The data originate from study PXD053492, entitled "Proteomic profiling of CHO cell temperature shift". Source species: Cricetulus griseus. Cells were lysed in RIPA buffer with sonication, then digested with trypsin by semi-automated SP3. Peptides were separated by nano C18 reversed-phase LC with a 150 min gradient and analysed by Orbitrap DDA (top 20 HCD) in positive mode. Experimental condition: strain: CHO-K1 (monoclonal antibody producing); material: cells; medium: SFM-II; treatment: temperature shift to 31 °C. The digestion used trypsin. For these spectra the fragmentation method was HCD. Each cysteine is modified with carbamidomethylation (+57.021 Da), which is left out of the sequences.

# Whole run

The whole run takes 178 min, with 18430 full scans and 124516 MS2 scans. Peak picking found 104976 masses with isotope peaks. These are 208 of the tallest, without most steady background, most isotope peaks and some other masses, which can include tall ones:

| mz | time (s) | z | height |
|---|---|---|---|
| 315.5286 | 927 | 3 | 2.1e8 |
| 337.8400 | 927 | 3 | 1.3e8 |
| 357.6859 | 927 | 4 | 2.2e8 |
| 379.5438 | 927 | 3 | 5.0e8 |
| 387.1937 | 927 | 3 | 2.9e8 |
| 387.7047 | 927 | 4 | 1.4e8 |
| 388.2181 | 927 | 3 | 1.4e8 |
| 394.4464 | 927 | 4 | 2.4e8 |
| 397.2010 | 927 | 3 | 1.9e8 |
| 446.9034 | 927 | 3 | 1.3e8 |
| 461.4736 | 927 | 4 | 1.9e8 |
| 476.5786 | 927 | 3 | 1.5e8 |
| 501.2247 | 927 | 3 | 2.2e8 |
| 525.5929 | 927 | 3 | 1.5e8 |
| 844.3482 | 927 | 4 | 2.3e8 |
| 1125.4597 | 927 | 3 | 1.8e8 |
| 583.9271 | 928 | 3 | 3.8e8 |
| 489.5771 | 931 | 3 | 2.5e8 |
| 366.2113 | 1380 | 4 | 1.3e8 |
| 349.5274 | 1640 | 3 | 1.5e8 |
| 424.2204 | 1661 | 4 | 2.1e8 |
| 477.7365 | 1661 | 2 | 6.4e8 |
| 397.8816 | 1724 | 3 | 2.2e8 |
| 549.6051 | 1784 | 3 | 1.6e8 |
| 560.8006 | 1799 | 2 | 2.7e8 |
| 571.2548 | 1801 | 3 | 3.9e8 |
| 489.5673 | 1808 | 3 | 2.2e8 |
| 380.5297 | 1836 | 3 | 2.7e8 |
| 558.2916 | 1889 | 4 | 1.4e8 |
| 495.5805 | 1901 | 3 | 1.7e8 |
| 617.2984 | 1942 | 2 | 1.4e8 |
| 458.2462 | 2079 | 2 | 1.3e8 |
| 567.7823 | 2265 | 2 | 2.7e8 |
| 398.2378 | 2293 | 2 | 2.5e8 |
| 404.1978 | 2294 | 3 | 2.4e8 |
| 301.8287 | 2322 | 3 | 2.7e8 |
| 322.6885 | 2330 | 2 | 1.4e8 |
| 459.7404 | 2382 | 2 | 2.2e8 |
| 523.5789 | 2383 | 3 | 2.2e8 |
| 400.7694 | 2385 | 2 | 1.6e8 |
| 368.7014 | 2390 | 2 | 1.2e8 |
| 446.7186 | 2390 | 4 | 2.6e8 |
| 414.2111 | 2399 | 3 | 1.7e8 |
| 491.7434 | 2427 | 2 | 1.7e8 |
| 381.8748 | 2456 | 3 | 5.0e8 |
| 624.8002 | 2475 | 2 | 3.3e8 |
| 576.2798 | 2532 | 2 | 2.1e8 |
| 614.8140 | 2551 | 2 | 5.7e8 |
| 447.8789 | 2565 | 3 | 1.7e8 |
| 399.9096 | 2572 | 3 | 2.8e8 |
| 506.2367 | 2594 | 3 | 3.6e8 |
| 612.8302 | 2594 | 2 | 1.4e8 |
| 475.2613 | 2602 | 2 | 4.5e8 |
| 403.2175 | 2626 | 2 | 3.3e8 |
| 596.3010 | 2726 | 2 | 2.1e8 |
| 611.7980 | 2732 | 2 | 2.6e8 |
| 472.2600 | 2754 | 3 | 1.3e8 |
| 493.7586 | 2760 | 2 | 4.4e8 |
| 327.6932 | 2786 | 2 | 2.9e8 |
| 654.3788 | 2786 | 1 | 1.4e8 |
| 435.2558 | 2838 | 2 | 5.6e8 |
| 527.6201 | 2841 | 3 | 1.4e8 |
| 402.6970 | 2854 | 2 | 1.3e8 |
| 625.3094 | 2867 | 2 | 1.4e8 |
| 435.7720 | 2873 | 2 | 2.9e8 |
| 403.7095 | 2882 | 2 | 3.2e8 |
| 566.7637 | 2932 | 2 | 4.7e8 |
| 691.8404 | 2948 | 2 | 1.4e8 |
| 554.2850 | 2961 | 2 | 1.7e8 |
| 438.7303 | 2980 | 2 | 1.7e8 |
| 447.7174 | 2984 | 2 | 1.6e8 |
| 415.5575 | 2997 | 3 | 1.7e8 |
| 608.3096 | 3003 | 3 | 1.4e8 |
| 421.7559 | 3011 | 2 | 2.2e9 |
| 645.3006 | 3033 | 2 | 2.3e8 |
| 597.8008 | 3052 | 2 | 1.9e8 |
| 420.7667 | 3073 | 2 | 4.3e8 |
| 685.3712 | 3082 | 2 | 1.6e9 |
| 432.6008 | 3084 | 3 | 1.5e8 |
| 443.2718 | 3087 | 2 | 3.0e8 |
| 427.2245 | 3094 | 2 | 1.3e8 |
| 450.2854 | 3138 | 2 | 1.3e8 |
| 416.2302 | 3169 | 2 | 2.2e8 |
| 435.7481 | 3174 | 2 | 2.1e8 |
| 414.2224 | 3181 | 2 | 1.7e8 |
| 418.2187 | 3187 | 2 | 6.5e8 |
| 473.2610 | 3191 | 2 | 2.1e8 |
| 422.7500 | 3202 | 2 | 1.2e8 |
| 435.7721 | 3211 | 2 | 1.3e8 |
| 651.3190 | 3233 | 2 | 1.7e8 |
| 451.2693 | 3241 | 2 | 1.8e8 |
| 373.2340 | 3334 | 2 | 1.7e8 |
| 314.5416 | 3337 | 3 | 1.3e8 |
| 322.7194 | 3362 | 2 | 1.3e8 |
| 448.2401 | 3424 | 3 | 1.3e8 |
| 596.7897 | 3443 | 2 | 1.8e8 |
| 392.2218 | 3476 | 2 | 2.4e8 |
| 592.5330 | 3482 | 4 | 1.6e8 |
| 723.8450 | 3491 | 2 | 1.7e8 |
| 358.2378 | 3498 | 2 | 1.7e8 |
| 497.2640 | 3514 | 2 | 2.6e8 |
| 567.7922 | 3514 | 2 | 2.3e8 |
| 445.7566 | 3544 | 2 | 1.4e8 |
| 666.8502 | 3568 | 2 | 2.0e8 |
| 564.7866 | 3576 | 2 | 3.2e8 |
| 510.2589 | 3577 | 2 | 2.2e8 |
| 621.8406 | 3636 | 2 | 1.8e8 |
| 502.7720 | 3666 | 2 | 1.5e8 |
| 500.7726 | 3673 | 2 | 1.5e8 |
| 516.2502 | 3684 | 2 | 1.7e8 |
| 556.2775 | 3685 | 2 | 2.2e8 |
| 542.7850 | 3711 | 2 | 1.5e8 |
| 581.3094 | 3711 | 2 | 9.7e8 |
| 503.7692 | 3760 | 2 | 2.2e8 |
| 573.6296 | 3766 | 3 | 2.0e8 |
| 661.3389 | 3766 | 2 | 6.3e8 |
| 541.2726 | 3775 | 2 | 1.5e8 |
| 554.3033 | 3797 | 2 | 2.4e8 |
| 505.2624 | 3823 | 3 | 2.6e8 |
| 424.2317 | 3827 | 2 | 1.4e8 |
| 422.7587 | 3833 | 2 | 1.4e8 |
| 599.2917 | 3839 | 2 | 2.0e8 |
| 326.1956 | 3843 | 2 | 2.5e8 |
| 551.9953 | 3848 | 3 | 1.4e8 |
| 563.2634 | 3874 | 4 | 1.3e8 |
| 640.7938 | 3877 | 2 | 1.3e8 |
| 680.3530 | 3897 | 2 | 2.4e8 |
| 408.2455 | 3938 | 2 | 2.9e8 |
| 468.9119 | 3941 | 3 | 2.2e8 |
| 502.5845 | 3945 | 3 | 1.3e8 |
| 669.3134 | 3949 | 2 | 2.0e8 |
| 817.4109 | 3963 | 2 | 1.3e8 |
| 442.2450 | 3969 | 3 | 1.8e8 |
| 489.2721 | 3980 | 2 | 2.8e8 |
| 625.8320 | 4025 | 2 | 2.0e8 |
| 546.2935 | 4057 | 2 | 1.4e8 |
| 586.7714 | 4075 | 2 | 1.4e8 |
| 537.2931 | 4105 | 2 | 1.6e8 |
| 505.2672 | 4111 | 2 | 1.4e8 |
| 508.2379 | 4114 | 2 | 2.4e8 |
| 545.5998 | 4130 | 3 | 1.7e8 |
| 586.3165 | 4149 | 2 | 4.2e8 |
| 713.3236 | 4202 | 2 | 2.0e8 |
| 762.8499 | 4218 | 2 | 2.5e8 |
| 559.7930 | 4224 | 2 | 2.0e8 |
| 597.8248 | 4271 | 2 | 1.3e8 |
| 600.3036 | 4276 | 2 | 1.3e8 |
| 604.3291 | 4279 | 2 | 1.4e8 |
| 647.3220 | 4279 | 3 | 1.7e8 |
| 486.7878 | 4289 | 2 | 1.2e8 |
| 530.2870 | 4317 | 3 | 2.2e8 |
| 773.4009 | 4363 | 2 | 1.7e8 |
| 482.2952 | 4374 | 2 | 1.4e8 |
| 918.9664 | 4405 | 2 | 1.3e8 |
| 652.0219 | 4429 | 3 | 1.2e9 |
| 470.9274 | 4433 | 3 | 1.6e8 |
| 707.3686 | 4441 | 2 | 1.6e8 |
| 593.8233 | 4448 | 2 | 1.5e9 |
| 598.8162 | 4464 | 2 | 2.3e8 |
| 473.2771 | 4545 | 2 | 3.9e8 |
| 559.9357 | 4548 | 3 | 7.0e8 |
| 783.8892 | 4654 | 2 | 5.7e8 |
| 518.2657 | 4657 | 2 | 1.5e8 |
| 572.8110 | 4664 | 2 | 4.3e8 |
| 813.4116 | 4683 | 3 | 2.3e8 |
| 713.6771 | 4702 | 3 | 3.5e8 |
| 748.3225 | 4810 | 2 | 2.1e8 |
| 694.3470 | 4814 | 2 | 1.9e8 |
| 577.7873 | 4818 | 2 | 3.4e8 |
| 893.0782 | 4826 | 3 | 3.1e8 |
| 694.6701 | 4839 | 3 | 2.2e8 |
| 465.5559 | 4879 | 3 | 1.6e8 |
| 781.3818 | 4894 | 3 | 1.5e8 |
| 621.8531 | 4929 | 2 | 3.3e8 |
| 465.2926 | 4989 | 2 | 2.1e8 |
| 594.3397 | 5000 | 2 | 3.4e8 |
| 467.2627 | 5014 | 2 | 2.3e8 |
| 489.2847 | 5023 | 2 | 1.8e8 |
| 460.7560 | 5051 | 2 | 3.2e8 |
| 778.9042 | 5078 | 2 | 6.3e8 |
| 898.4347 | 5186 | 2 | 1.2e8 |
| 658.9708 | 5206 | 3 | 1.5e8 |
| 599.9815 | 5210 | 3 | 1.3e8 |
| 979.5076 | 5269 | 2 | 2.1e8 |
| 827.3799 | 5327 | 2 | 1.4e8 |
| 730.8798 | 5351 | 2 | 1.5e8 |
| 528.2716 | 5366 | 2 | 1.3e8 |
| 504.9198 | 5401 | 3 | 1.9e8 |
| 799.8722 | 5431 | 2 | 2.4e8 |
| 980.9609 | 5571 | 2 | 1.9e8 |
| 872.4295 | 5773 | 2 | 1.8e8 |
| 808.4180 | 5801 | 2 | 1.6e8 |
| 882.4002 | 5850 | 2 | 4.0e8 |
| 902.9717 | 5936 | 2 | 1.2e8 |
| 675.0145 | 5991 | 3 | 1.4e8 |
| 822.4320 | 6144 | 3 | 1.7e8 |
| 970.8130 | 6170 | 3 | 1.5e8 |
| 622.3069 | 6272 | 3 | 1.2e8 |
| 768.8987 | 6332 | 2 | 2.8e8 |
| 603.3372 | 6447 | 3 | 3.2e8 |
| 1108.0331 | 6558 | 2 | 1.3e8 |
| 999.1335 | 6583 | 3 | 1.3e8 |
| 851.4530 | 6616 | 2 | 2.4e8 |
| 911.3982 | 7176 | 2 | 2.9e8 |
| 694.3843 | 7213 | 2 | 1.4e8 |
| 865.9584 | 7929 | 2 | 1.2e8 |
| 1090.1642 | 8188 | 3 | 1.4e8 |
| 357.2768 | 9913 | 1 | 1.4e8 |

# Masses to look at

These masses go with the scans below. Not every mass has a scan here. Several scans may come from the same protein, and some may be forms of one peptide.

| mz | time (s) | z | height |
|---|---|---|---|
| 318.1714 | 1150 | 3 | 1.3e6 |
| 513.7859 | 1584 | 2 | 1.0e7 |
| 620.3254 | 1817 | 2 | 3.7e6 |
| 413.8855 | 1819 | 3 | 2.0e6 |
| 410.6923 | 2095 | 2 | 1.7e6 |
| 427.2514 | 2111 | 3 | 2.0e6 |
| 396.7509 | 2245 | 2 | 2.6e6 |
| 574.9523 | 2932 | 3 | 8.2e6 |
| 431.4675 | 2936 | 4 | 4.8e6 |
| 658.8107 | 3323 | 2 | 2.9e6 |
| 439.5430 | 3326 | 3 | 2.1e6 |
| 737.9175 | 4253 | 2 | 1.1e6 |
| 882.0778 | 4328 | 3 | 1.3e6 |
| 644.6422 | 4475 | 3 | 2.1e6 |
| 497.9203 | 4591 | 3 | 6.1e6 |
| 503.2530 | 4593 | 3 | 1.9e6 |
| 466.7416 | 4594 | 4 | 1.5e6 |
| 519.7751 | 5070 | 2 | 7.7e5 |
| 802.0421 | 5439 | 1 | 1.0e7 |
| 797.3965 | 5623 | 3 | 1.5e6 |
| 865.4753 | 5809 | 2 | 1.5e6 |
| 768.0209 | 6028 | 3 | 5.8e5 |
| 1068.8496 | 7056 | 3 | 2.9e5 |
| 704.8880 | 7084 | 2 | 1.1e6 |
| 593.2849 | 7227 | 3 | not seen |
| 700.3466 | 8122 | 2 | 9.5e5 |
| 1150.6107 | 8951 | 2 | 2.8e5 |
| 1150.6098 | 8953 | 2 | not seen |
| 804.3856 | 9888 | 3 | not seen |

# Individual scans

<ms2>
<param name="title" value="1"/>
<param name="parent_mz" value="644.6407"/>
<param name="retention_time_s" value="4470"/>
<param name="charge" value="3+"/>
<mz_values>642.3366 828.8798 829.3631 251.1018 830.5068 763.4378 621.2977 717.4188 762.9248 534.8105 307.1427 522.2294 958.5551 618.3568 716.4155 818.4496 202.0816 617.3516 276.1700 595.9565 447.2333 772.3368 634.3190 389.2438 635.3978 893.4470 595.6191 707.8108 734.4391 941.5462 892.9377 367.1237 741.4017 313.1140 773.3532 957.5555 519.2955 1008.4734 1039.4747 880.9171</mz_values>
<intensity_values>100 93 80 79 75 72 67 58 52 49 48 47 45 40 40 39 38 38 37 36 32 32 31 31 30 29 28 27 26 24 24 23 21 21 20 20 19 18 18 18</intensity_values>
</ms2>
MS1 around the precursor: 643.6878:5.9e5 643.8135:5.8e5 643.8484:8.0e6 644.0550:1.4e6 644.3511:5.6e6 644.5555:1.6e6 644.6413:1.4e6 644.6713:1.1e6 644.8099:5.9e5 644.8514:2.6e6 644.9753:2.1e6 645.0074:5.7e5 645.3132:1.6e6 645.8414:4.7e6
Peptide matches:
  FKLEENYDMKDVLCK [99%]
Source protein: Serpin B6 (LOC100760352, A0A8C2M7B0)
Assigned peaks: b2+ = 276.1700; y2+ = 307.1427; y7++ = 447.2333; y4+ = 519.2955; y14+++ = 595.6191; y14+++ isotope = 595.9565; y5+ = 634.3190; y11++ = 707.8108; y12++ = 772.3368; y13++ = 828.8798; y14++ = 892.9377; y7+ = 893.4470; y8+ = 1008.4734; b8+ = 1039.4747

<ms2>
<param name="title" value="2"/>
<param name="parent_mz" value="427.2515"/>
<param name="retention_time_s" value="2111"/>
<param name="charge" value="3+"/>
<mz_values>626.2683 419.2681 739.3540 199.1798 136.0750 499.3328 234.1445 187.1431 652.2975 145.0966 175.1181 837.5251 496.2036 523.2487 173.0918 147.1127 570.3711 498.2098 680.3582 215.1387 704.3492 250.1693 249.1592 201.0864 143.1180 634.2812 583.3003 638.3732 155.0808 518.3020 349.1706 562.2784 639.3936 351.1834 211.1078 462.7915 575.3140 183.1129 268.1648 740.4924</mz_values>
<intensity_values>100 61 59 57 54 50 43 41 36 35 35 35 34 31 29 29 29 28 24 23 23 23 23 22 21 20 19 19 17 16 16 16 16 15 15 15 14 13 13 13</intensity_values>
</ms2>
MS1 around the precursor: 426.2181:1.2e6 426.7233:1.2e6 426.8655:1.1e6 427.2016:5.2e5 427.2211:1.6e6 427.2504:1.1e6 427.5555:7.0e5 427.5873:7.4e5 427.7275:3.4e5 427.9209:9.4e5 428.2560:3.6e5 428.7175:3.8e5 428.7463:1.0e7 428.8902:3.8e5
Peptide matches:
  LNQSPGLAPVKR [99%]
Source protein: Activity-dependent neuroprotector homeobox protein (Adnp, G3HEU6)
Assigned peaks: y1+ = 175.1181; b2-NH3+ = 211.1078; y4++ = 250.1693; PGL internal = 268.1648; y8++ = 419.2681; y4+ = 499.3328; y10-NH3++ = 518.3020; b5-NH3+ = 523.2487; y5+ = 570.3711; y11-NH3++ = 575.3140; y8+ = 837.5251

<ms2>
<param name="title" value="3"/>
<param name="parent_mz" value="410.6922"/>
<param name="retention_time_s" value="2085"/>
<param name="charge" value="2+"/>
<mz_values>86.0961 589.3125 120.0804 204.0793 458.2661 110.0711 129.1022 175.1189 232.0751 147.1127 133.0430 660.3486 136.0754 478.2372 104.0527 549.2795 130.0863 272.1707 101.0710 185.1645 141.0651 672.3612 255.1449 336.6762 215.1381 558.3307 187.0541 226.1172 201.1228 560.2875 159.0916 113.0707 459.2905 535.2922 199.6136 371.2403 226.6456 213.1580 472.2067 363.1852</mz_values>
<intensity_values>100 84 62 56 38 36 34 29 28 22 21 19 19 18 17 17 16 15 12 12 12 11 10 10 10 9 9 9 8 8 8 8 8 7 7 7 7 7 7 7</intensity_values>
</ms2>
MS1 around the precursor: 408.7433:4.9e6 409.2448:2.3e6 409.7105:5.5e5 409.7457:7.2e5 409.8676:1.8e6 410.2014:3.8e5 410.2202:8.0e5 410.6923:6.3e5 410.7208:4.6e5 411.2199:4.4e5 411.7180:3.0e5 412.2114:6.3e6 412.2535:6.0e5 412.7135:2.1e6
Peptide matches:
  CAMSVPR [99%]
Source protein: Serpin B6 (LOC100760352, A0A8C2M7B0)
Assigned peaks: imm(M) = 104.0527; a1+ = 133.0430; y1+ = 175.1189; a2+ = 204.0793; b2+ = 232.0751; y2-NH3+ = 255.1449; y2+ = 272.1707; y3+ = 371.2403; y5+ = 589.3125; y6+ = 660.3486

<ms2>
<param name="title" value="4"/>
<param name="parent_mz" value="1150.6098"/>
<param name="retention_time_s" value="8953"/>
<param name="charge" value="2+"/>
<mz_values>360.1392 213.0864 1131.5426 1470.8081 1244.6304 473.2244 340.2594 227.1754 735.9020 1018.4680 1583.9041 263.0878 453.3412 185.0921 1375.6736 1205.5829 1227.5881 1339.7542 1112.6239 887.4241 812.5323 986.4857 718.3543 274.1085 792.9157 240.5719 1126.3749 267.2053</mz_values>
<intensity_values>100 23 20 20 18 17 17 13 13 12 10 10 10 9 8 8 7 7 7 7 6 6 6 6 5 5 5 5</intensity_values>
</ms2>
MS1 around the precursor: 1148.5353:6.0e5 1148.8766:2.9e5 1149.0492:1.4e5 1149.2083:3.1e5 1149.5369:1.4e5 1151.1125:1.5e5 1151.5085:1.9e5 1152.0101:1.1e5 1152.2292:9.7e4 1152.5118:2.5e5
Peptide matches:
  ILLLPYVGNELNMIIMLPDE [99%]
Source protein: Serpin B6 (LOC100760352, A0A8C2M7B0)
Assigned peaks: PD-CO internal = 185.0921; PD internal = 213.0864; b2+ = 227.1754; y2+ = 263.0878; b3+ = 340.2594; y3+ = 360.1392; b4+ = 453.3412; y4+ = 473.2244; b7+ = 812.5323; b10+ = 1112.6239; b12+ = 1339.7542; b13+ = 1470.8081; b14+ = 1583.9041

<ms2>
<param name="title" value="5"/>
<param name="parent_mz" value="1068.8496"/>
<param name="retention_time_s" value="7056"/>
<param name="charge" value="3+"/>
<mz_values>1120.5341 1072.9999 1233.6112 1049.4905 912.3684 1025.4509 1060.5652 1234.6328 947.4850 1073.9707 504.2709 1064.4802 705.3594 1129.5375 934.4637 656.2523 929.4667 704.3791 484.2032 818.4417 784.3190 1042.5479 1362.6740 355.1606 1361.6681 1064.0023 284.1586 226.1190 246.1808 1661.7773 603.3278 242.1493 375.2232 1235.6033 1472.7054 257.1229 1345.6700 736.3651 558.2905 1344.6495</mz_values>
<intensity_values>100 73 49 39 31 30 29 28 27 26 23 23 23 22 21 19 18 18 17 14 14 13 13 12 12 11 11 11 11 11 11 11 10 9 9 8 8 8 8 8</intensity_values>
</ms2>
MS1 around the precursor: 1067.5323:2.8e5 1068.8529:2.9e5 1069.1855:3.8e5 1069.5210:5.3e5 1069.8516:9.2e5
Peptide matches:
  STLQQFLELPQEEGDQQIADTETVEEVK [99%]
Source protein: Condensin complex subunit 1 (Ncapd2, A0A9J7GFE8)
Assigned peaks: PQ internal = 226.1190; LQ internal = 242.1493; y2+ = 246.1808; QQ internal = 257.1229; b3-H2O+ = 284.1586; PQE internal = 355.1606; y3+ = 375.2232; PQEE internal = 484.2032; y4+ = 504.2709; b5+ = 558.2905; y5+ = 603.3278; PQEEGD internal = 656.2523; y6+ = 704.3791; b6+ = 705.3594; y13-H2O++ = 736.3651; b7+ = 818.4417; b8-H2O+ = 929.4667; y8+ = 934.4637; b8+ = 947.4850; b9-H2O+ = 1042.5479; y9+ = 1049.4905; b9+ = 1060.5652; y19-H2O++ = 1064.0023; y19-NH3++ = 1064.4802; y19++ = 1072.9999; y10+ = 1120.5341; y20++ = 1129.5375; y11+ = 1233.6112; y12-NH3+ = 1344.6495; y12+ = 1361.6681; y12+ isotope = 1362.6740; y13-NH3+ = 1472.7054; y15+ = 1661.7773

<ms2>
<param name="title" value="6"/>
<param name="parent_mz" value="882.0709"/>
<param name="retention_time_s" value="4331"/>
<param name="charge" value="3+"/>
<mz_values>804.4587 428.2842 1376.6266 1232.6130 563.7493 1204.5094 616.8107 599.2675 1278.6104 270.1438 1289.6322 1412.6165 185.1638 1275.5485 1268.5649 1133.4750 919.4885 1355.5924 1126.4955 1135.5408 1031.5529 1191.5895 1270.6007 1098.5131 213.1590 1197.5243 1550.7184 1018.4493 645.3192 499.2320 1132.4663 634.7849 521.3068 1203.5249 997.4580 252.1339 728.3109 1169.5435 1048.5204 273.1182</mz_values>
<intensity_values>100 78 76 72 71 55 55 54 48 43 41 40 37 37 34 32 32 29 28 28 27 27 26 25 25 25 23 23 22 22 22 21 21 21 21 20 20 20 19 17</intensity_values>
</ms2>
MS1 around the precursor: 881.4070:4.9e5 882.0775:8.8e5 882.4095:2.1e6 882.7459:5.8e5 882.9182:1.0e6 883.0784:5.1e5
Peptide matches:
  AGDARPCPTAEAASGPSEDPSVNFLK [90%]
Source protein: Sequestosome-1 (A0A8C2LR81)
Assigned peaks: PTA-H2O internal = 252.1339; PTA internal = 270.1438; b10++ = 499.2320; y4+ = 521.3068; b11++ = 563.7493; b12++ = 599.2675; y11++ = 616.8107; b13++ = 634.7849; y12++ = 645.3192; b7+ = 728.3109; y7+ = 804.4587; y8+ = 919.4885; b10+ = 997.4580; y9+ = 1048.5204; b11+ = 1126.4955; b12+ = 1197.5243; y11+ = 1232.6130; b13+ = 1268.5649; y12+ = 1289.6322; b14+ = 1355.5924; b15+ = 1412.6165

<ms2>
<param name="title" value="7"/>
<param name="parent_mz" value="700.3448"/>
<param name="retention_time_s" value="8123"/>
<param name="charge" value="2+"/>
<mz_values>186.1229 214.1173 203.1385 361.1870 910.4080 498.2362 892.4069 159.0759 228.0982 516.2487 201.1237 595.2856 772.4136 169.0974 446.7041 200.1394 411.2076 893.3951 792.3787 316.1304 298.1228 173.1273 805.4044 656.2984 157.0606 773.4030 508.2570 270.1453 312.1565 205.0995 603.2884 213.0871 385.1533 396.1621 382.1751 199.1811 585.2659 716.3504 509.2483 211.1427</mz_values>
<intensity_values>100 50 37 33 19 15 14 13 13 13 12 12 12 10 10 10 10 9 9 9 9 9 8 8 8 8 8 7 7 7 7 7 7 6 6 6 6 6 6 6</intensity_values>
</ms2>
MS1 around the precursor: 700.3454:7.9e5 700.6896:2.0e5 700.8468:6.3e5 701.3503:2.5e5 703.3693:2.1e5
Peptide matches:
  NVFFSPMSISSAL [99%]
Source protein: Serpin B6 (LOC100760352, A0A8C2M7B0)
Assigned peaks: SA internal = 159.0759; SI-CO internal = 173.1273; a2+ = 186.1229; SI internal = 201.1237; y2+ = 203.1385; b2+ = 214.1173; SPM-H2O internal = 298.1228; SPM internal = 316.1304; b3+ = 361.1870; FFS internal = 382.1751; b4+ = 508.2570; PMSIS internal = 516.2487; b5+ = 595.2856; y8+ = 805.4044; b8-H2O+ = 892.4069; b8-NH3+ = 893.3951; b8+ = 910.4080

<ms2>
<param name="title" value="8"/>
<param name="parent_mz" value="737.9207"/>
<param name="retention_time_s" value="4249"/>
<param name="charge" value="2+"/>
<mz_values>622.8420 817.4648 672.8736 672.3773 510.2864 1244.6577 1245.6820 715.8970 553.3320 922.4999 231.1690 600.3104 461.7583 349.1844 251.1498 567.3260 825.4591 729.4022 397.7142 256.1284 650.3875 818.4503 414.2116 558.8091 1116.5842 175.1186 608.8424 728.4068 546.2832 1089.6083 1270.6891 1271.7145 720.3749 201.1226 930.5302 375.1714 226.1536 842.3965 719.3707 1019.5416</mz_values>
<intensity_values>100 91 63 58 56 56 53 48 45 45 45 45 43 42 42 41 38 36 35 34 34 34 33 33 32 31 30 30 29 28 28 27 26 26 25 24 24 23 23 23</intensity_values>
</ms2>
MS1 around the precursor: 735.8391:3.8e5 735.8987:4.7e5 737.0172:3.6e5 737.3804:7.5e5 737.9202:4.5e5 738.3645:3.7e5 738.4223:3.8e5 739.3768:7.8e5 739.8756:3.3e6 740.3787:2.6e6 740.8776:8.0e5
Peptide matches:
  KPPGPPPGPPPPQVL [99%]
Source protein: WW domain-binding protein 11 (Wbp11, A0A061HVU3)
Assigned peaks: b2+ = 226.1536; y2+ = 231.1690; PPGP internal = 349.1844; b10++ = 461.7583; b11++ = 510.2864; y5+ = 553.3320; b12++ = 558.8091; b13++ = 622.8420; y6+ = 650.3875; b14++ = 672.3773; b14++ isotope = 672.8736; b8+ = 728.4068; precursor-NH3++ = 729.4022; b9+ = 825.4591; b10+ = 922.4999; b13+ = 1244.6577

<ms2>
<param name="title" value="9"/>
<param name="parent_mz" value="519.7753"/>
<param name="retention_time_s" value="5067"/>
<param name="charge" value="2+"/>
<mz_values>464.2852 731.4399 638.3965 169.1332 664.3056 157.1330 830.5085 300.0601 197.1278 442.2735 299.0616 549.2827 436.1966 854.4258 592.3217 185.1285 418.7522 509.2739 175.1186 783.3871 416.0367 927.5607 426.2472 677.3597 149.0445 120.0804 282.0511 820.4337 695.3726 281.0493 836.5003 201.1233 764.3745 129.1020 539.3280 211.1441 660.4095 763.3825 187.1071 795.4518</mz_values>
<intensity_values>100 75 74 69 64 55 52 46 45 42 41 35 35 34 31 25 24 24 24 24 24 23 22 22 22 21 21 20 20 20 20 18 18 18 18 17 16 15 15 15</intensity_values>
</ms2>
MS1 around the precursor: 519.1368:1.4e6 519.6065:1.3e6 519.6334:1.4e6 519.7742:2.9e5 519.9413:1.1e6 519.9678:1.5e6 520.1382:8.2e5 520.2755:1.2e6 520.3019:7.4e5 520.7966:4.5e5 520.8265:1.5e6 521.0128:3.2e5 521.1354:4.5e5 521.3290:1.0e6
Peptide matches:
  ALAMVFMGAK [45%]
  something unlisted [55%]
Source protein: Serpin B6 (LOC100760352, A0A8C2M7B0), if the peptide is right
Assigned peaks: imm(F) = 120.0804; y1-H2O+ = 129.1020; a2+ = 157.1330; b2+ = 185.1285; y2-NH3+ = 201.1233; b7+ = 764.3745; y7+ = 783.3871; y8+ = 854.4258

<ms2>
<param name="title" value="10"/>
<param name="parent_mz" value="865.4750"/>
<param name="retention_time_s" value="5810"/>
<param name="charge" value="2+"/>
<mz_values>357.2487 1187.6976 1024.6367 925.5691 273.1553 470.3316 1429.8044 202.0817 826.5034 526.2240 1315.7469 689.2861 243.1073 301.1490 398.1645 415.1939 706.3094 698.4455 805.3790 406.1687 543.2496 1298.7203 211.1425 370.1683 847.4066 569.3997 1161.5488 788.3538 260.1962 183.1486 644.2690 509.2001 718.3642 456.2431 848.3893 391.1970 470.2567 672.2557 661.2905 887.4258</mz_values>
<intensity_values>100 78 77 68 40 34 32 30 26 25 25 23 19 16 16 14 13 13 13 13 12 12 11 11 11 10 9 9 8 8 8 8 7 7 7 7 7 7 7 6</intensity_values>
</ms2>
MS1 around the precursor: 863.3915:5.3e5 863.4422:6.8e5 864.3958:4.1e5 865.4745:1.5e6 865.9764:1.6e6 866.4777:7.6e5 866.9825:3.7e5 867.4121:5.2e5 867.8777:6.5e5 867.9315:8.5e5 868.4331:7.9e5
Peptide matches:
  SGGVNQYVVQEVLPIK [99%]
Source protein: Condensin complex subunit 1 (Ncapd2, A0A9J7GFE8)
Assigned peaks: LP-CO internal = 183.1486; b3+ = 202.0817; LP internal = 211.1425; NQ internal = 243.1073; y2+ = 260.1962; a4+ = 273.1553; b4+ = 301.1490; y3+ = 357.2487; QYV internal = 391.1970; b5-NH3+ = 398.1645; NQY internal = 406.1687; b5+ = 415.1939; VVQE internal = 456.2431; QEVL internal = 470.2567; y4+ = 470.3316; b6-NH3+ = 526.2240; b6+ = 543.2496; y5+ = 569.3997; b7-NH3+ = 689.2861; y6+ = 698.4455; b7+ = 706.3094; b8-NH3+ = 788.3538; b8+ = 805.3790; y7+ = 826.5034; b9-NH3+ = 887.4258; y8+ = 925.5691; y9+ = 1024.6367; b11+ = 1161.5488; y10+ = 1187.6976; y11-NH3+ = 1298.7203; y11+ = 1315.7469; y12+ = 1429.8044

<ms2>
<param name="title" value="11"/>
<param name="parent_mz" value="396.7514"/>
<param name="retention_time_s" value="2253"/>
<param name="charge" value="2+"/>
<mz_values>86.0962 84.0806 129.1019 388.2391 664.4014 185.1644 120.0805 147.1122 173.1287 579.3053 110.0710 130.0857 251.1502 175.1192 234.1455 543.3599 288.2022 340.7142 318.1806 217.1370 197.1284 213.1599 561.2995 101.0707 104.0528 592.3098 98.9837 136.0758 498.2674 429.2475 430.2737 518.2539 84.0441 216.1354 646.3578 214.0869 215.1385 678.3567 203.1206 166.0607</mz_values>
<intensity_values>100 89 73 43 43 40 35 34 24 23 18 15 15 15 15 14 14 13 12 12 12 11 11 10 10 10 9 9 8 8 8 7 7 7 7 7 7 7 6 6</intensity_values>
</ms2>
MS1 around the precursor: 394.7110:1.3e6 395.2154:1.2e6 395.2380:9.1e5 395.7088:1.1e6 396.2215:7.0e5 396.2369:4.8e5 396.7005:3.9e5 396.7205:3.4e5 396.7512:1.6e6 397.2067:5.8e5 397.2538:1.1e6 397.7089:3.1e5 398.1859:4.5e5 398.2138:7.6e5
Peptide matches:
  KGLFLSK [90%]
Source protein: Serpin B6 (LOC100760352, A0A8C2M7B0)
Assigned peaks: imm(K-NH3) = 84.0806; imm(L/I) = 86.0962; imm(F) = 120.0805; y1-H2O+ = 129.1019; y1-NH3+ = 130.0857; y1+ = 147.1122; y2-H2O+ = 216.1354; y2+ = 234.1455; GLF internal = 318.1806; precursor-NH3++ = 388.2391; b4-NH3+ = 429.2475; y6+ = 664.4014

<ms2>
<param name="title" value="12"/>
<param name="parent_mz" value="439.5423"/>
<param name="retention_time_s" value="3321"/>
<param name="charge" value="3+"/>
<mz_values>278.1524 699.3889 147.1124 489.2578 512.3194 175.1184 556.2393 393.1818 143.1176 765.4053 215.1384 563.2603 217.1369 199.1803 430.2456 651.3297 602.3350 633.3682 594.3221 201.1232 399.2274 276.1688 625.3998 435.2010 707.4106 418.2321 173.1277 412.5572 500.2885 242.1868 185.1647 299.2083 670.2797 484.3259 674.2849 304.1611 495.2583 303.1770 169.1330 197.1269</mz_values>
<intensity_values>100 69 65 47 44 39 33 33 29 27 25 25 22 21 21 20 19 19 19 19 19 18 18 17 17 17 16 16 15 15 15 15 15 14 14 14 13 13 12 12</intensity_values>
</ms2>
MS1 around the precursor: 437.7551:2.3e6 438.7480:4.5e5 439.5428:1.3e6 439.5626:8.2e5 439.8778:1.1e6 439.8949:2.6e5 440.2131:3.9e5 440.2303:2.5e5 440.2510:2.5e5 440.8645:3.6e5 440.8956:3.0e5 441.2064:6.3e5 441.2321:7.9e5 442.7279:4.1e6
Against scan 1, this peptide measures about 615.30 Da lighter. The peaks in common include that scan's b2+. Moved by the same mass: that scan's y7+ to 278.1524 (y2+ here), y8+ to 393.1818 (y3+ here).
Peptide matches:
  FKLEENYDMK [99%]
Source protein: Serpin B6 (LOC100760352, A0A8C2M7B0)
Assigned peaks: y1+ = 147.1124; b2+ = 276.1688; y2+ = 278.1524; y3+ = 393.1818; b4-H2O+ = 500.2885; y4+ = 556.2393; y5+ = 670.2797

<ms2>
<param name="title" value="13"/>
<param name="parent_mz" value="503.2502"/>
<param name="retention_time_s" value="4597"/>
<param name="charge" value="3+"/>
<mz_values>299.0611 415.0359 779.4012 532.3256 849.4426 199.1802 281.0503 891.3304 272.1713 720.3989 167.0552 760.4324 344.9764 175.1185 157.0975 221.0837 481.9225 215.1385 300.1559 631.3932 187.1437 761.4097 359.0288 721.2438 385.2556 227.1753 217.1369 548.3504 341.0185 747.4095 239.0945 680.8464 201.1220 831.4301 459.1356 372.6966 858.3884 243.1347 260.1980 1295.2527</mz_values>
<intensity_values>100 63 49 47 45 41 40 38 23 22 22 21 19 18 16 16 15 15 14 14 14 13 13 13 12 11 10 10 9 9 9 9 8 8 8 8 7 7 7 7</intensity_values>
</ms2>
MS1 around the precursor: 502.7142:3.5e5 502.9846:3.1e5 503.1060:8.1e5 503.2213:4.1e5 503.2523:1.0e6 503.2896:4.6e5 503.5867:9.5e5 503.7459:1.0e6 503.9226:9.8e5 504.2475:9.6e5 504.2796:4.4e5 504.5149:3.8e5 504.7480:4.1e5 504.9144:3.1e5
Peptide matches:
  M[+15.9949]DEEKVEVFLPR [99%]
Source protein: Serpin B6 (LOC100760352, A0A8C2M7B0)
Assigned peaks: y1+ = 175.1185; y2+ = 272.1713; y3+ = 385.2556; precursor-CH4SO+++ = 481.9225; y4+ = 532.3256; y5+ = 631.3932; y6+ = 760.4324

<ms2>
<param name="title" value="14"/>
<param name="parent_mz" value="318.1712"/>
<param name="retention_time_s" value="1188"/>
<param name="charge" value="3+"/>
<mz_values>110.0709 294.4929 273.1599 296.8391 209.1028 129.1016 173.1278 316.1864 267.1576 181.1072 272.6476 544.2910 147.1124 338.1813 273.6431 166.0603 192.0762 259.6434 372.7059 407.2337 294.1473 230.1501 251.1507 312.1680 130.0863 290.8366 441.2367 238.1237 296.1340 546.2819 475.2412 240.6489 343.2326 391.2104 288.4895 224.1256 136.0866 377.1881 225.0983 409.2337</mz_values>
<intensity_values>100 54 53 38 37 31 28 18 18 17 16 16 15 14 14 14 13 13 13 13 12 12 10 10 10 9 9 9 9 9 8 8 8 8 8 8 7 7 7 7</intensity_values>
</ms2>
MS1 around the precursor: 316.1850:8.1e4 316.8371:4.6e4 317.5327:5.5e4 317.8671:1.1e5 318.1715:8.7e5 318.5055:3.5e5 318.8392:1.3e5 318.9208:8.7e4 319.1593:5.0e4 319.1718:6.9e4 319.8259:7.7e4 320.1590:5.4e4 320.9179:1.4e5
Peptide matches:
  AHSIHIM[+15.9949]K [99%]
Source protein: 60S ribosomal protein L18a (H671_1g2638, A0A061IJV0)
Assigned peaks: imm(H) = 110.0709; y1-H2O+ = 129.1016; y1-NH3+ = 130.0863; y1+ = 147.1124; a2+ = 181.1072; b2+ = 209.1028; HS internal = 225.0983; y2-CH4SO+ = 230.1501; y4-CH4SO++ = 240.6489; IH internal = 251.1507; y4++ = 272.6476; b5++ = 273.6431; y2+ = 294.1473; y7+++ = 294.4929; b3+ = 296.1340; precursor-CH4SO+++ = 296.8391; precursor-H2O+++ = 312.1680; HSI internal = 338.1813; y3-CH4SO+ = 343.2326; y6++ = 372.7059; b4-H2O+ = 391.2104; y3+ = 407.2337; y7-CH4SO++ = 409.2337; y7++ = 441.2367; HSIH internal = 475.2412; y4+ = 544.2910; b5+ = 546.2819

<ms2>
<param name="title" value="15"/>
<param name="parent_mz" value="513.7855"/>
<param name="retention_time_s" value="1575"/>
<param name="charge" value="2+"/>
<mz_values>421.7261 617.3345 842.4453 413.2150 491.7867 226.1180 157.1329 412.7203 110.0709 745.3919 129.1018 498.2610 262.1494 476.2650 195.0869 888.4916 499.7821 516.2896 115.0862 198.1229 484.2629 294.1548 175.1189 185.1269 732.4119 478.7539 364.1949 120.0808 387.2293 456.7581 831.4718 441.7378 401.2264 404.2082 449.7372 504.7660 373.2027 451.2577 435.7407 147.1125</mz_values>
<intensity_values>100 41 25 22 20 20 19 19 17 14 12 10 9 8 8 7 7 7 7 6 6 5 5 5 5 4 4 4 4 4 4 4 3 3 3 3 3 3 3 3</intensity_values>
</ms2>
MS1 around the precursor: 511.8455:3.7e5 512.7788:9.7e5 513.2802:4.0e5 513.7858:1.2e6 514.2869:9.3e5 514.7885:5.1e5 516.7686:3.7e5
Peptide matches:
  KNFFKASGK [65%]
  KSGIEHLSR [10%]
  something unlisted [25%]
Source protein: Lipopolysaccharide-binding protein (I79_002637, G3GXZ2), if the peptide is right
Assigned peaks for the first candidate: imm(F) = 120.0808; y1-H2O+ = 129.1018; y1+ = 147.1125; b2-NH3+ = 226.1180; y8++ = 449.7372

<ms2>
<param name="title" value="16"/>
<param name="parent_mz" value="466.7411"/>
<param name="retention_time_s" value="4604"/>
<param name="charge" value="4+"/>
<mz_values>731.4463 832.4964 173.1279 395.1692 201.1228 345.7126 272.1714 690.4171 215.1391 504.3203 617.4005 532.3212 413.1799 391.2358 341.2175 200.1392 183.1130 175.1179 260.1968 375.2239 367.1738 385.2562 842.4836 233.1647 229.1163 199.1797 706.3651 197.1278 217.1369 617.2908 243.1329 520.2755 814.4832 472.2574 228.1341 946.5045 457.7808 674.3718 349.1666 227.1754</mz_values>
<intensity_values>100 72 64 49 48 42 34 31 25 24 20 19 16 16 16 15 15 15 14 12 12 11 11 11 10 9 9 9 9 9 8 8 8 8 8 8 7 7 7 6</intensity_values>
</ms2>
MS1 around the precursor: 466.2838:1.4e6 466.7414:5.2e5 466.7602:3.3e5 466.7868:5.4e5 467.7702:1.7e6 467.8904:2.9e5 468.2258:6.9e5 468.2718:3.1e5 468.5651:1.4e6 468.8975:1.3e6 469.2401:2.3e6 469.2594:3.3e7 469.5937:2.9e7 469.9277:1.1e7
Compared with scan 13, this peptide measures about 356.21 Da heavier. Shared peaks include that scan's y1+, y2+, y3+ and y4+.
Peptide matches:
  LDKM[+15.9949]DEEKVEVFLPR [90%]
Source protein: Serpin B6 (LOC100760352, A0A8C2M7B0)
Assigned peaks: y1+ = 175.1179; a2+ = 201.1228; b2+ = 229.1163; y2+ = 272.1714; y3+ = 385.2562; y4+ = 532.3212; b10++ = 617.2908; y7-NH3+ = 842.4836

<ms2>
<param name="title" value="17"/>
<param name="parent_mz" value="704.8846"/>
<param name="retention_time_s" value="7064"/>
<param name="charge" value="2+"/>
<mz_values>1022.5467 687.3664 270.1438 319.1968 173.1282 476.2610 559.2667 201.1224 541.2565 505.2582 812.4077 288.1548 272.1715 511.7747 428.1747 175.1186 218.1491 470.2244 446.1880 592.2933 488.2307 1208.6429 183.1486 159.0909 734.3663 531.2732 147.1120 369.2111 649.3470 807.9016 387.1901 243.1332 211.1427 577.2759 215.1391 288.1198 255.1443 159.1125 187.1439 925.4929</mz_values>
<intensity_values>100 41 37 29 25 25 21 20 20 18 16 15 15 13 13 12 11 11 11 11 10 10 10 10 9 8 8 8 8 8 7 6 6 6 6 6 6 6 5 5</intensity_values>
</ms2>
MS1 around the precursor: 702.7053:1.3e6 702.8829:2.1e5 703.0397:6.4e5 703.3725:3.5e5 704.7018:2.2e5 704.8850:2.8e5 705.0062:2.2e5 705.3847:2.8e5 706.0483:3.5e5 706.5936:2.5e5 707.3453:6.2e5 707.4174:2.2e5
Peptide matches:
  SLSVPLYMVFPR [99%]
Source protein: Vacuolar protein sorting-associated protein 26C (Vps26c, A0A8C2M4M6)
Assigned peaks: a2+ = 173.1282; y1+ = 175.1186; PL-CO internal = 183.1486; b2+ = 201.1224; PL internal = 211.1427; y2-NH3+ = 255.1443; b3-H2O+ = 270.1438; y2+ = 272.1715; b3+ = 288.1548; b4-H2O+ = 369.2111; y8++ = 511.7747; y5+ = 649.3470; y6+ = 812.4077; y7+ = 925.4929; y8+ = 1022.5467; y10+ = 1208.6429

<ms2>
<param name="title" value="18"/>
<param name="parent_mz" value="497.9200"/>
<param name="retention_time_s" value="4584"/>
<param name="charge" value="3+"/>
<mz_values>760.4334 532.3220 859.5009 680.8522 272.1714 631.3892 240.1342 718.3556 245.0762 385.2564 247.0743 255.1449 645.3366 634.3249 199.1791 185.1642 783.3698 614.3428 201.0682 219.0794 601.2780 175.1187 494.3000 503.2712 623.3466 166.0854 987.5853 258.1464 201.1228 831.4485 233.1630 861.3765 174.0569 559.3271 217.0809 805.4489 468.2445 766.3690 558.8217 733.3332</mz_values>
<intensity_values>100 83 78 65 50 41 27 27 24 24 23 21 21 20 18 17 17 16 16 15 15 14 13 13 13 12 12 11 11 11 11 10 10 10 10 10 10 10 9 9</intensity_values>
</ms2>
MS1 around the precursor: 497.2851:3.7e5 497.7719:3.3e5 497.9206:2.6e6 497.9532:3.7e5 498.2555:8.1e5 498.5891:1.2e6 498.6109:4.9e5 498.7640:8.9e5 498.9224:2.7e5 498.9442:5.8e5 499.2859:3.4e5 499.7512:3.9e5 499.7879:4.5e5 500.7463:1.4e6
Against scan 13, this peptide measures about 15.99 Da lighter. Shared peaks include that scan's y1+, y2+, y3+, y4+, y5+ and y6+.
Peptide matches:
  MDEEKVEVFLPR [99%]
Source protein: Serpin B6 (LOC100760352, A0A8C2M7B0)
Assigned peaks: y1+ = 175.1187; DE-CO internal = 217.0809; a2+ = 219.0794; EK-H2O internal = 240.1342; DE internal = 245.0762; b2+ = 247.0743; y2-NH3+ = 255.1449; EK internal = 258.1464; y2+ = 272.1714; y3+ = 385.2564; y8++ = 494.3000; y4+ = 532.3220; y9++ = 558.8217; y9++ isotope = 559.3271; y10-H2O++ = 614.3428; y10++ = 623.3466; y5+ = 631.3892; y11++ = 680.8522; y6+ = 760.4334; y7+ = 859.5009; y8+ = 987.5853

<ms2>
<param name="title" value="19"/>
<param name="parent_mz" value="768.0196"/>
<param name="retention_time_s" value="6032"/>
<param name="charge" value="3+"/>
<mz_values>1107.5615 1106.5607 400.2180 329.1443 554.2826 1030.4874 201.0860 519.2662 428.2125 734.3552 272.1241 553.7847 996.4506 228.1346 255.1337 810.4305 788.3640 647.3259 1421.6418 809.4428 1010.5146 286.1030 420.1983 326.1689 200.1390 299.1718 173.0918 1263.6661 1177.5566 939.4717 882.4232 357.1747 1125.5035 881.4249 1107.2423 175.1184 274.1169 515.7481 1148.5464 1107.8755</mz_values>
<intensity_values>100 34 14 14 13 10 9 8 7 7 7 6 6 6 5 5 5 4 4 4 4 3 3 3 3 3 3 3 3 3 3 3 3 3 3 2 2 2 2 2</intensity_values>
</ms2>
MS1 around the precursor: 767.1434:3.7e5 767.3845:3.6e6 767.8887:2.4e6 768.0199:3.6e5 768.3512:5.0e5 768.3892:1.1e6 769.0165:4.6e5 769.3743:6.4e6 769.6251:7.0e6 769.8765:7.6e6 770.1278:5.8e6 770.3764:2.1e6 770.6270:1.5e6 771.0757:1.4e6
Peptide matches:
  SGFARPGDLEFEDFSQVMNR [99%]
Source protein: Cdc42-interacting protein 4 (I79_008229, G3HCL8)
Assigned peaks: y1+ = 175.1184; b3-H2O+ = 274.1169; y3+ = 420.1983; b10++ = 515.7481; b5+ = 519.2662; y5+ = 647.3259; y6+ = 734.3552; b8+ = 788.3640; y7+ = 881.4249; y7+ isotope = 882.4232; y8+ = 996.4506; b10+ = 1030.4874; y9+ = 1125.5035; b11+ = 1177.5566

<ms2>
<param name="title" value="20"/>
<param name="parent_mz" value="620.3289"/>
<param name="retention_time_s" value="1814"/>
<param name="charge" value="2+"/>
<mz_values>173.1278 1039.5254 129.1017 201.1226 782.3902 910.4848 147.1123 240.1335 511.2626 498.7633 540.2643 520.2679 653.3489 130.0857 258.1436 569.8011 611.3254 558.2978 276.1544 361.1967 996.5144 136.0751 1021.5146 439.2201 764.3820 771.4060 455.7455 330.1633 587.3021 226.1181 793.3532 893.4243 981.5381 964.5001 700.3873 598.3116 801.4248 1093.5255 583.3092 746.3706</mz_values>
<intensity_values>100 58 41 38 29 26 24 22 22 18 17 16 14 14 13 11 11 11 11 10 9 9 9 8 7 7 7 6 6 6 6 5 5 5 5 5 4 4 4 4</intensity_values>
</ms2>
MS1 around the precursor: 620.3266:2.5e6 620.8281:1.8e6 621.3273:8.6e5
Peptide matches:
  TVEKEITYEK [90%]
Source protein: Serpin B6 (LOC100760352, A0A8C2M7B0)
Assigned peaks: y1-H2O+ = 129.1017; y1-NH3+ = 130.0857; imm(Y) = 136.0751; y1+ = 147.1123; a2+ = 173.1278; b2+ = 201.1226; y2-H2O+ = 258.1436; y2+ = 276.1544; b3+ = 330.1633; y3+ = 439.2201; y7++ = 455.7455; y8-H2O++ = 511.2626; y8++ = 520.2679; y4+ = 540.2643; y9++ = 569.8011; b5+ = 587.3021; precursor-H2O++ = 611.3254; y5+ = 653.3489; b6+ = 700.3873; y6-H2O+ = 764.3820; y6+ = 782.3902; b7+ = 801.4248; y7+ = 910.4848; b8+ = 964.5001; y8-H2O+ = 1021.5146; y8+ = 1039.5254

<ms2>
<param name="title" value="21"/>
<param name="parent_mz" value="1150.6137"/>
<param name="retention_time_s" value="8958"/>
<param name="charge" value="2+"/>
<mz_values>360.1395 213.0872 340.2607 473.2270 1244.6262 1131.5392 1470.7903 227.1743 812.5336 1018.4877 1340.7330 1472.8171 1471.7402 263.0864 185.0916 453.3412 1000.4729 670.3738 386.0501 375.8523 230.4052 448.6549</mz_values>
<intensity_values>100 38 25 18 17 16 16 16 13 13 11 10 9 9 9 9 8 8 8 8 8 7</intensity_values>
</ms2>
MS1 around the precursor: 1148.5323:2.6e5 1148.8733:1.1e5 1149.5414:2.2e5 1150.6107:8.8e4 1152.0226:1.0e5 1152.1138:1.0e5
The same precursor as scan 4 and at about the same time. The peaks in common include scan 4's b2+, b3+, b4+, b7+, b13+, y2+, y3+ and y4+.
Peptide matches:
  ILLLPYVGNELNMIIMLPDE [90%]
Source protein: Serpin B6 (LOC100760352, A0A8C2M7B0)
Assigned peaks: PD-CO internal = 185.0916; PD internal = 213.0872; b2+ = 227.1743; y2+ = 263.0864; b3+ = 340.2607; y3+ = 360.1395; b4+ = 453.3412; y4+ = 473.2270; b7+ = 812.5336; b13+ = 1470.7903

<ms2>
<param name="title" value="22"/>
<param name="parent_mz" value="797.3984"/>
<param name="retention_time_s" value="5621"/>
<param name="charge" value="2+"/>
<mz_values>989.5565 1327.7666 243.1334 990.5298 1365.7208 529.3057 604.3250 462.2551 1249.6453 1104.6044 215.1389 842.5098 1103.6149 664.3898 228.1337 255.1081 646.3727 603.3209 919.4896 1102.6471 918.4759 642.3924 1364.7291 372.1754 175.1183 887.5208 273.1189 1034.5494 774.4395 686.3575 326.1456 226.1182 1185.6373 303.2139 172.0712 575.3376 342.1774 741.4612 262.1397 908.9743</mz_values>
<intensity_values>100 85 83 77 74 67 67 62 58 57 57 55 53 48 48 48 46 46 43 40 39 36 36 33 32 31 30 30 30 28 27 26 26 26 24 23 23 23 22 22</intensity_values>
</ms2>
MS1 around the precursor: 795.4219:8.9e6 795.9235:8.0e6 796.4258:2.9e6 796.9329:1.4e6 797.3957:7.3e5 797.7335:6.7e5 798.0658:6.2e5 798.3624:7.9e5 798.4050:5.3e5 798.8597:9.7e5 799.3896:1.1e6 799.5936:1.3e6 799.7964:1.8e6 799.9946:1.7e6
Peptide matches:
  GNTASQM[+15.9949]IQALSLDK isolated at M+1 [99%]
Source protein: Serpin B6 (LOC100760352, A0A8C2M7B0)
Assigned peaks: b2+ = 172.0712; b3-H2O+ = 255.1081; y2+ = 262.1397; b3+ = 273.1189; b4-H2O+ = 326.1456; y4+ = 462.2551; y5+ = 575.3376; y6+ = 646.3727; y7+ = 774.4395; y8+ = 887.5208; y9+ = 1034.5494; y11+ = 1249.6453

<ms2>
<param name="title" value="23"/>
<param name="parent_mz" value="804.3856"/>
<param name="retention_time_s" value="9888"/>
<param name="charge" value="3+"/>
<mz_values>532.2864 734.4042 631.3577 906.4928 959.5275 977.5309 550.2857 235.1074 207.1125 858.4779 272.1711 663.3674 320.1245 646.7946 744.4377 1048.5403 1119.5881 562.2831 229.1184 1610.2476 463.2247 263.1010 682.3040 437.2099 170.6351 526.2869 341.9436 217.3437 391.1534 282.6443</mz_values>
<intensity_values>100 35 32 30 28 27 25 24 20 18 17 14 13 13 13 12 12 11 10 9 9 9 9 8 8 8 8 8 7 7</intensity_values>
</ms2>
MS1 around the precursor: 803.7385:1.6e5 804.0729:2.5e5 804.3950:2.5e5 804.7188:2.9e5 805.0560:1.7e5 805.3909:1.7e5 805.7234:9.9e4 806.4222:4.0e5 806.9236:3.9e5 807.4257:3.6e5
Peptide matches:
  SFVEVNEEGTEAAAATAAIIMMR [90%]
Source protein: Serpin B6 (LOC100760352, A0A8C2M7B0)
Assigned peaks: a2+ = 207.1125; VE internal = 229.1184; b2+ = 235.1074; b4+ = 463.2247; y4+ = 550.2857; b5+ = 562.2831; y5+ = 663.3674; y6+ = 734.4042; y8+ = 906.4928; y9-H2O+ = 959.5275; y9+ = 977.5309; y11+ = 1119.5881

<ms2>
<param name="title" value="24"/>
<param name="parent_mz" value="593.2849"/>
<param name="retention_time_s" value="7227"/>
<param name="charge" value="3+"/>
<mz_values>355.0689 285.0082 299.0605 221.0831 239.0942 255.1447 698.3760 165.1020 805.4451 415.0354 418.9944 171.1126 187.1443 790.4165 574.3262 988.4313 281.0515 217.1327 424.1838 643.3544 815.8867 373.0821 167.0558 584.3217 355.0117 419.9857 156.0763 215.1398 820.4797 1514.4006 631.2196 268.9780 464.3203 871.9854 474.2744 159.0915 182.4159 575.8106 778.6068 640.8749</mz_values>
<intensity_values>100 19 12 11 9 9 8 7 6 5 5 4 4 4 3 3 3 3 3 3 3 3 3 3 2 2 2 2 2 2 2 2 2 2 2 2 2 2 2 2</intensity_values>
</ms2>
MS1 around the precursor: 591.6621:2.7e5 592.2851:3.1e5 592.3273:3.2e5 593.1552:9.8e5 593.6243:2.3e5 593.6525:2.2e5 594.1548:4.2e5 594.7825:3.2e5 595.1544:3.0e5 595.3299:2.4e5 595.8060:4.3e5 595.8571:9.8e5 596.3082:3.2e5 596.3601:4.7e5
Peptide matches:
  FCADHPFLFFIQHV [80%]
  something unlisted [20%]
Source protein: Serpin B6 (LOC100760352, A0A8C2M7B0), if the peptide is right
Assigned peaks: y2+ = 255.1447; y9++ = 574.3262; b5+ = 631.2196; y5+ = 643.3544; y6+ = 790.4165; y13++ = 815.8867; b8+ = 988.4313

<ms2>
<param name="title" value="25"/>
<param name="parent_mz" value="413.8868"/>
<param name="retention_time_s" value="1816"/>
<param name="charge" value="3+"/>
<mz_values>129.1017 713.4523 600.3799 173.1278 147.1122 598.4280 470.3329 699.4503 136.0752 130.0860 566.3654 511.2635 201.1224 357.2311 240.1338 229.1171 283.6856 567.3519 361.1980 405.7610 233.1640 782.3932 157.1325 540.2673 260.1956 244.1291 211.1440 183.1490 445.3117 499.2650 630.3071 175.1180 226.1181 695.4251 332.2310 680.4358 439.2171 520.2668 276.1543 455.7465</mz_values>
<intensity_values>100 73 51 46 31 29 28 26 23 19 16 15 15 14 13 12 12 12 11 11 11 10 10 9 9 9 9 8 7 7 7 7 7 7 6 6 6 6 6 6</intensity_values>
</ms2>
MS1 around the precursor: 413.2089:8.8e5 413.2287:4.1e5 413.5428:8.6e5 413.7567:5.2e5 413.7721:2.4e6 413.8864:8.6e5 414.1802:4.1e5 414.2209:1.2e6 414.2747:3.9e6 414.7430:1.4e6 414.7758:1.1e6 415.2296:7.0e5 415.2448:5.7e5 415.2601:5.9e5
The same neutral mass as scan 20, in a different charge state and at about the same time. Recurring here: scan 20's b2+, y1+, y2+, y3+, y4+, y6+, y7++ and y8++.
Peptide matches:
  TVEKEITYEK [99%]
Source protein: Serpin B6 (LOC100760352, A0A8C2M7B0)
Assigned peaks: y1-H2O+ = 129.1017; y1-NH3+ = 130.0860; imm(Y) = 136.0752; y1+ = 147.1122; a2+ = 173.1278; b2+ = 201.1224; y2+ = 276.1543; y3+ = 439.2171; y7++ = 455.7465; y8-H2O++ = 511.2635; y8++ = 520.2668; y4+ = 540.2673; y6+ = 782.3932

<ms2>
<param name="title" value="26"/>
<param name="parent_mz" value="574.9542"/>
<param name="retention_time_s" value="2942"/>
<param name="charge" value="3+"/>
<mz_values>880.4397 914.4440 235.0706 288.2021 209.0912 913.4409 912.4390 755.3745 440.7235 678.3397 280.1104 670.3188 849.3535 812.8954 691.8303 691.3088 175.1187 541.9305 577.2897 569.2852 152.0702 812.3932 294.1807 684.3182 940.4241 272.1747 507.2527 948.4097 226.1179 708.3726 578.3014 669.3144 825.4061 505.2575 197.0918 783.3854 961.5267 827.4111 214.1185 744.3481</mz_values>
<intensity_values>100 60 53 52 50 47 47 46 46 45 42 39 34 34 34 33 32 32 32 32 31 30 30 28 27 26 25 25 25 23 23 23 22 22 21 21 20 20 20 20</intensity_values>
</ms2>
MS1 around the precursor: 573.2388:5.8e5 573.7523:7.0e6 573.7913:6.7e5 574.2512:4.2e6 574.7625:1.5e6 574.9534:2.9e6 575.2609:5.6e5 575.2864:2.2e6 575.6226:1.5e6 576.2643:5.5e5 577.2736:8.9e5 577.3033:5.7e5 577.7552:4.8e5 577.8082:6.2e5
Peptide matches:
  VNKDEEKPVQMMFK [99%]
Source protein: Serpin B6 (LOC100760352, A0A8C2M7B0)
Assigned peaks: b2-NH3+ = 197.0918; b2+ = 214.1185; y2+ = 294.1807; y7++ = 440.7235; y13+++ = 541.9305; y5+ = 684.3182; y12++ = 755.3745; y6+ = 783.3854; y13++ = 812.3932; y13++ isotope = 812.8954; b7-H2O+ = 825.4061; y7+ = 880.4397

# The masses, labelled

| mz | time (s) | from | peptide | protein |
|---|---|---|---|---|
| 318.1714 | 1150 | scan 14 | AHSIHIM[+15.9949]K | 60S ribosomal protein L18a (A0A061IJV0) |
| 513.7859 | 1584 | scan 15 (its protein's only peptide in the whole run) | KNFFKASGK (uncertain) | Lipopolysaccharide-binding protein (G3GXZ2), if the peptide is right (rests on one peptide) |
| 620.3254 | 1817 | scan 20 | TVEKEITYEK | Serpin B6 (A0A8C2M7B0) |
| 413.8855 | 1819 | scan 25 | TVEKEITYEK | Serpin B6 (A0A8C2M7B0) |
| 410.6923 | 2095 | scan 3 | CAMSVPR | Serpin B6 (A0A8C2M7B0) |
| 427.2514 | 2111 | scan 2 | LNQSPGLAPVKR | Adnp |
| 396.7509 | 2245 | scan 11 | KGLFLSK | Serpin B6 (A0A8C2M7B0) |
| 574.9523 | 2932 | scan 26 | VNKDEEKPVQMMFK | Serpin B6 (A0A8C2M7B0) |
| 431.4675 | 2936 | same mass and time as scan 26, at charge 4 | VNKDEEKPVQMMFK | Serpin B6 (A0A8C2M7B0) |
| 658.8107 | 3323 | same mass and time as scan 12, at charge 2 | FKLEENYDMK | Serpin B6 (A0A8C2M7B0) |
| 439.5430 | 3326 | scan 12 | FKLEENYDMK | Serpin B6 (A0A8C2M7B0) |
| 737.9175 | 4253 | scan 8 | KPPGPPPGPPPPQVL | Wbp11 |
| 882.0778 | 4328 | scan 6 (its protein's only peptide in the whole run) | AGDARPCPTAEAASGPSEDPSVNFLK | Sequestosome-1 (A0A8C2LR81) (rests on one peptide) |
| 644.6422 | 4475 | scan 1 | FKLEENYDMKDVLCK | Serpin B6 (A0A8C2M7B0) |
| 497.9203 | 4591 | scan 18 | MDEEKVEVFLPR | Serpin B6 (A0A8C2M7B0) |
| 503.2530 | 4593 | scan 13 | M[+15.9949]DEEKVEVFLPR | Serpin B6 (A0A8C2M7B0) |
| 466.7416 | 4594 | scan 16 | LDKM[+15.9949]DEEKVEVFLPR | Serpin B6 (A0A8C2M7B0) |
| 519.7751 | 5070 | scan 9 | ALAMVFMGAK (only a guess) | Serpin B6 (A0A8C2M7B0), if the peptide is right |
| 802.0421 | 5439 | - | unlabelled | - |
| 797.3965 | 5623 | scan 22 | GNTASQM[+15.9949]IQALSLDK isolated at M+1 | Serpin B6 (A0A8C2M7B0) |
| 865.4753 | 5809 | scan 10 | SGGVNQYVVQEVLPIK | Ncapd2 |
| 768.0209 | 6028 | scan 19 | SGFARPGDLEFEDFSQVMNR | Cdc42-interacting protein 4 (G3HCL8) |
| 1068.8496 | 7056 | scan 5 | STLQQFLELPQEEGDQQIADTETVEEVK | Ncapd2 |
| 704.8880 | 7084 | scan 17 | SLSVPLYMVFPR | Vps26c |
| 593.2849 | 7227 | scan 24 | FCADHPFLFFIQHV (uncertain) | Serpin B6 (A0A8C2M7B0), if the peptide is right |
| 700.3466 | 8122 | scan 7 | NVFFSPMSISSAL | Serpin B6 (A0A8C2M7B0) |
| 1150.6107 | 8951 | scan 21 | ILLLPYVGNELNMIIMLPDE | Serpin B6 (A0A8C2M7B0) |
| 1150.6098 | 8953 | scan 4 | ILLLPYVGNELNMIIMLPDE | Serpin B6 (A0A8C2M7B0) |
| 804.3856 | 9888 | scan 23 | SFVEVNEEGTEAAAATAAIIMMR | Serpin B6 (A0A8C2M7B0) |

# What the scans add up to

- Scans 1, 3, 4, 7, 11, 12, 13, 16, 18, 20, 21, 22, 23, 25 and 26: 12 peptides of Serpin B6 (LOC100760352, A0A8C2M7B0). These scans cover residues 47-59, 68-82, 212-225, 241-260, 266-275, 282-311, 331-337 and 342-371 of its 399 residues. Scans 9 and 24 may belong here too.
- Scans 5 and 10: 2 peptides of Condensin complex subunit 1 (Ncapd2, A0A9J7GFE8). These scans cover residues 20-35 and 489-516 of its 1391 residues.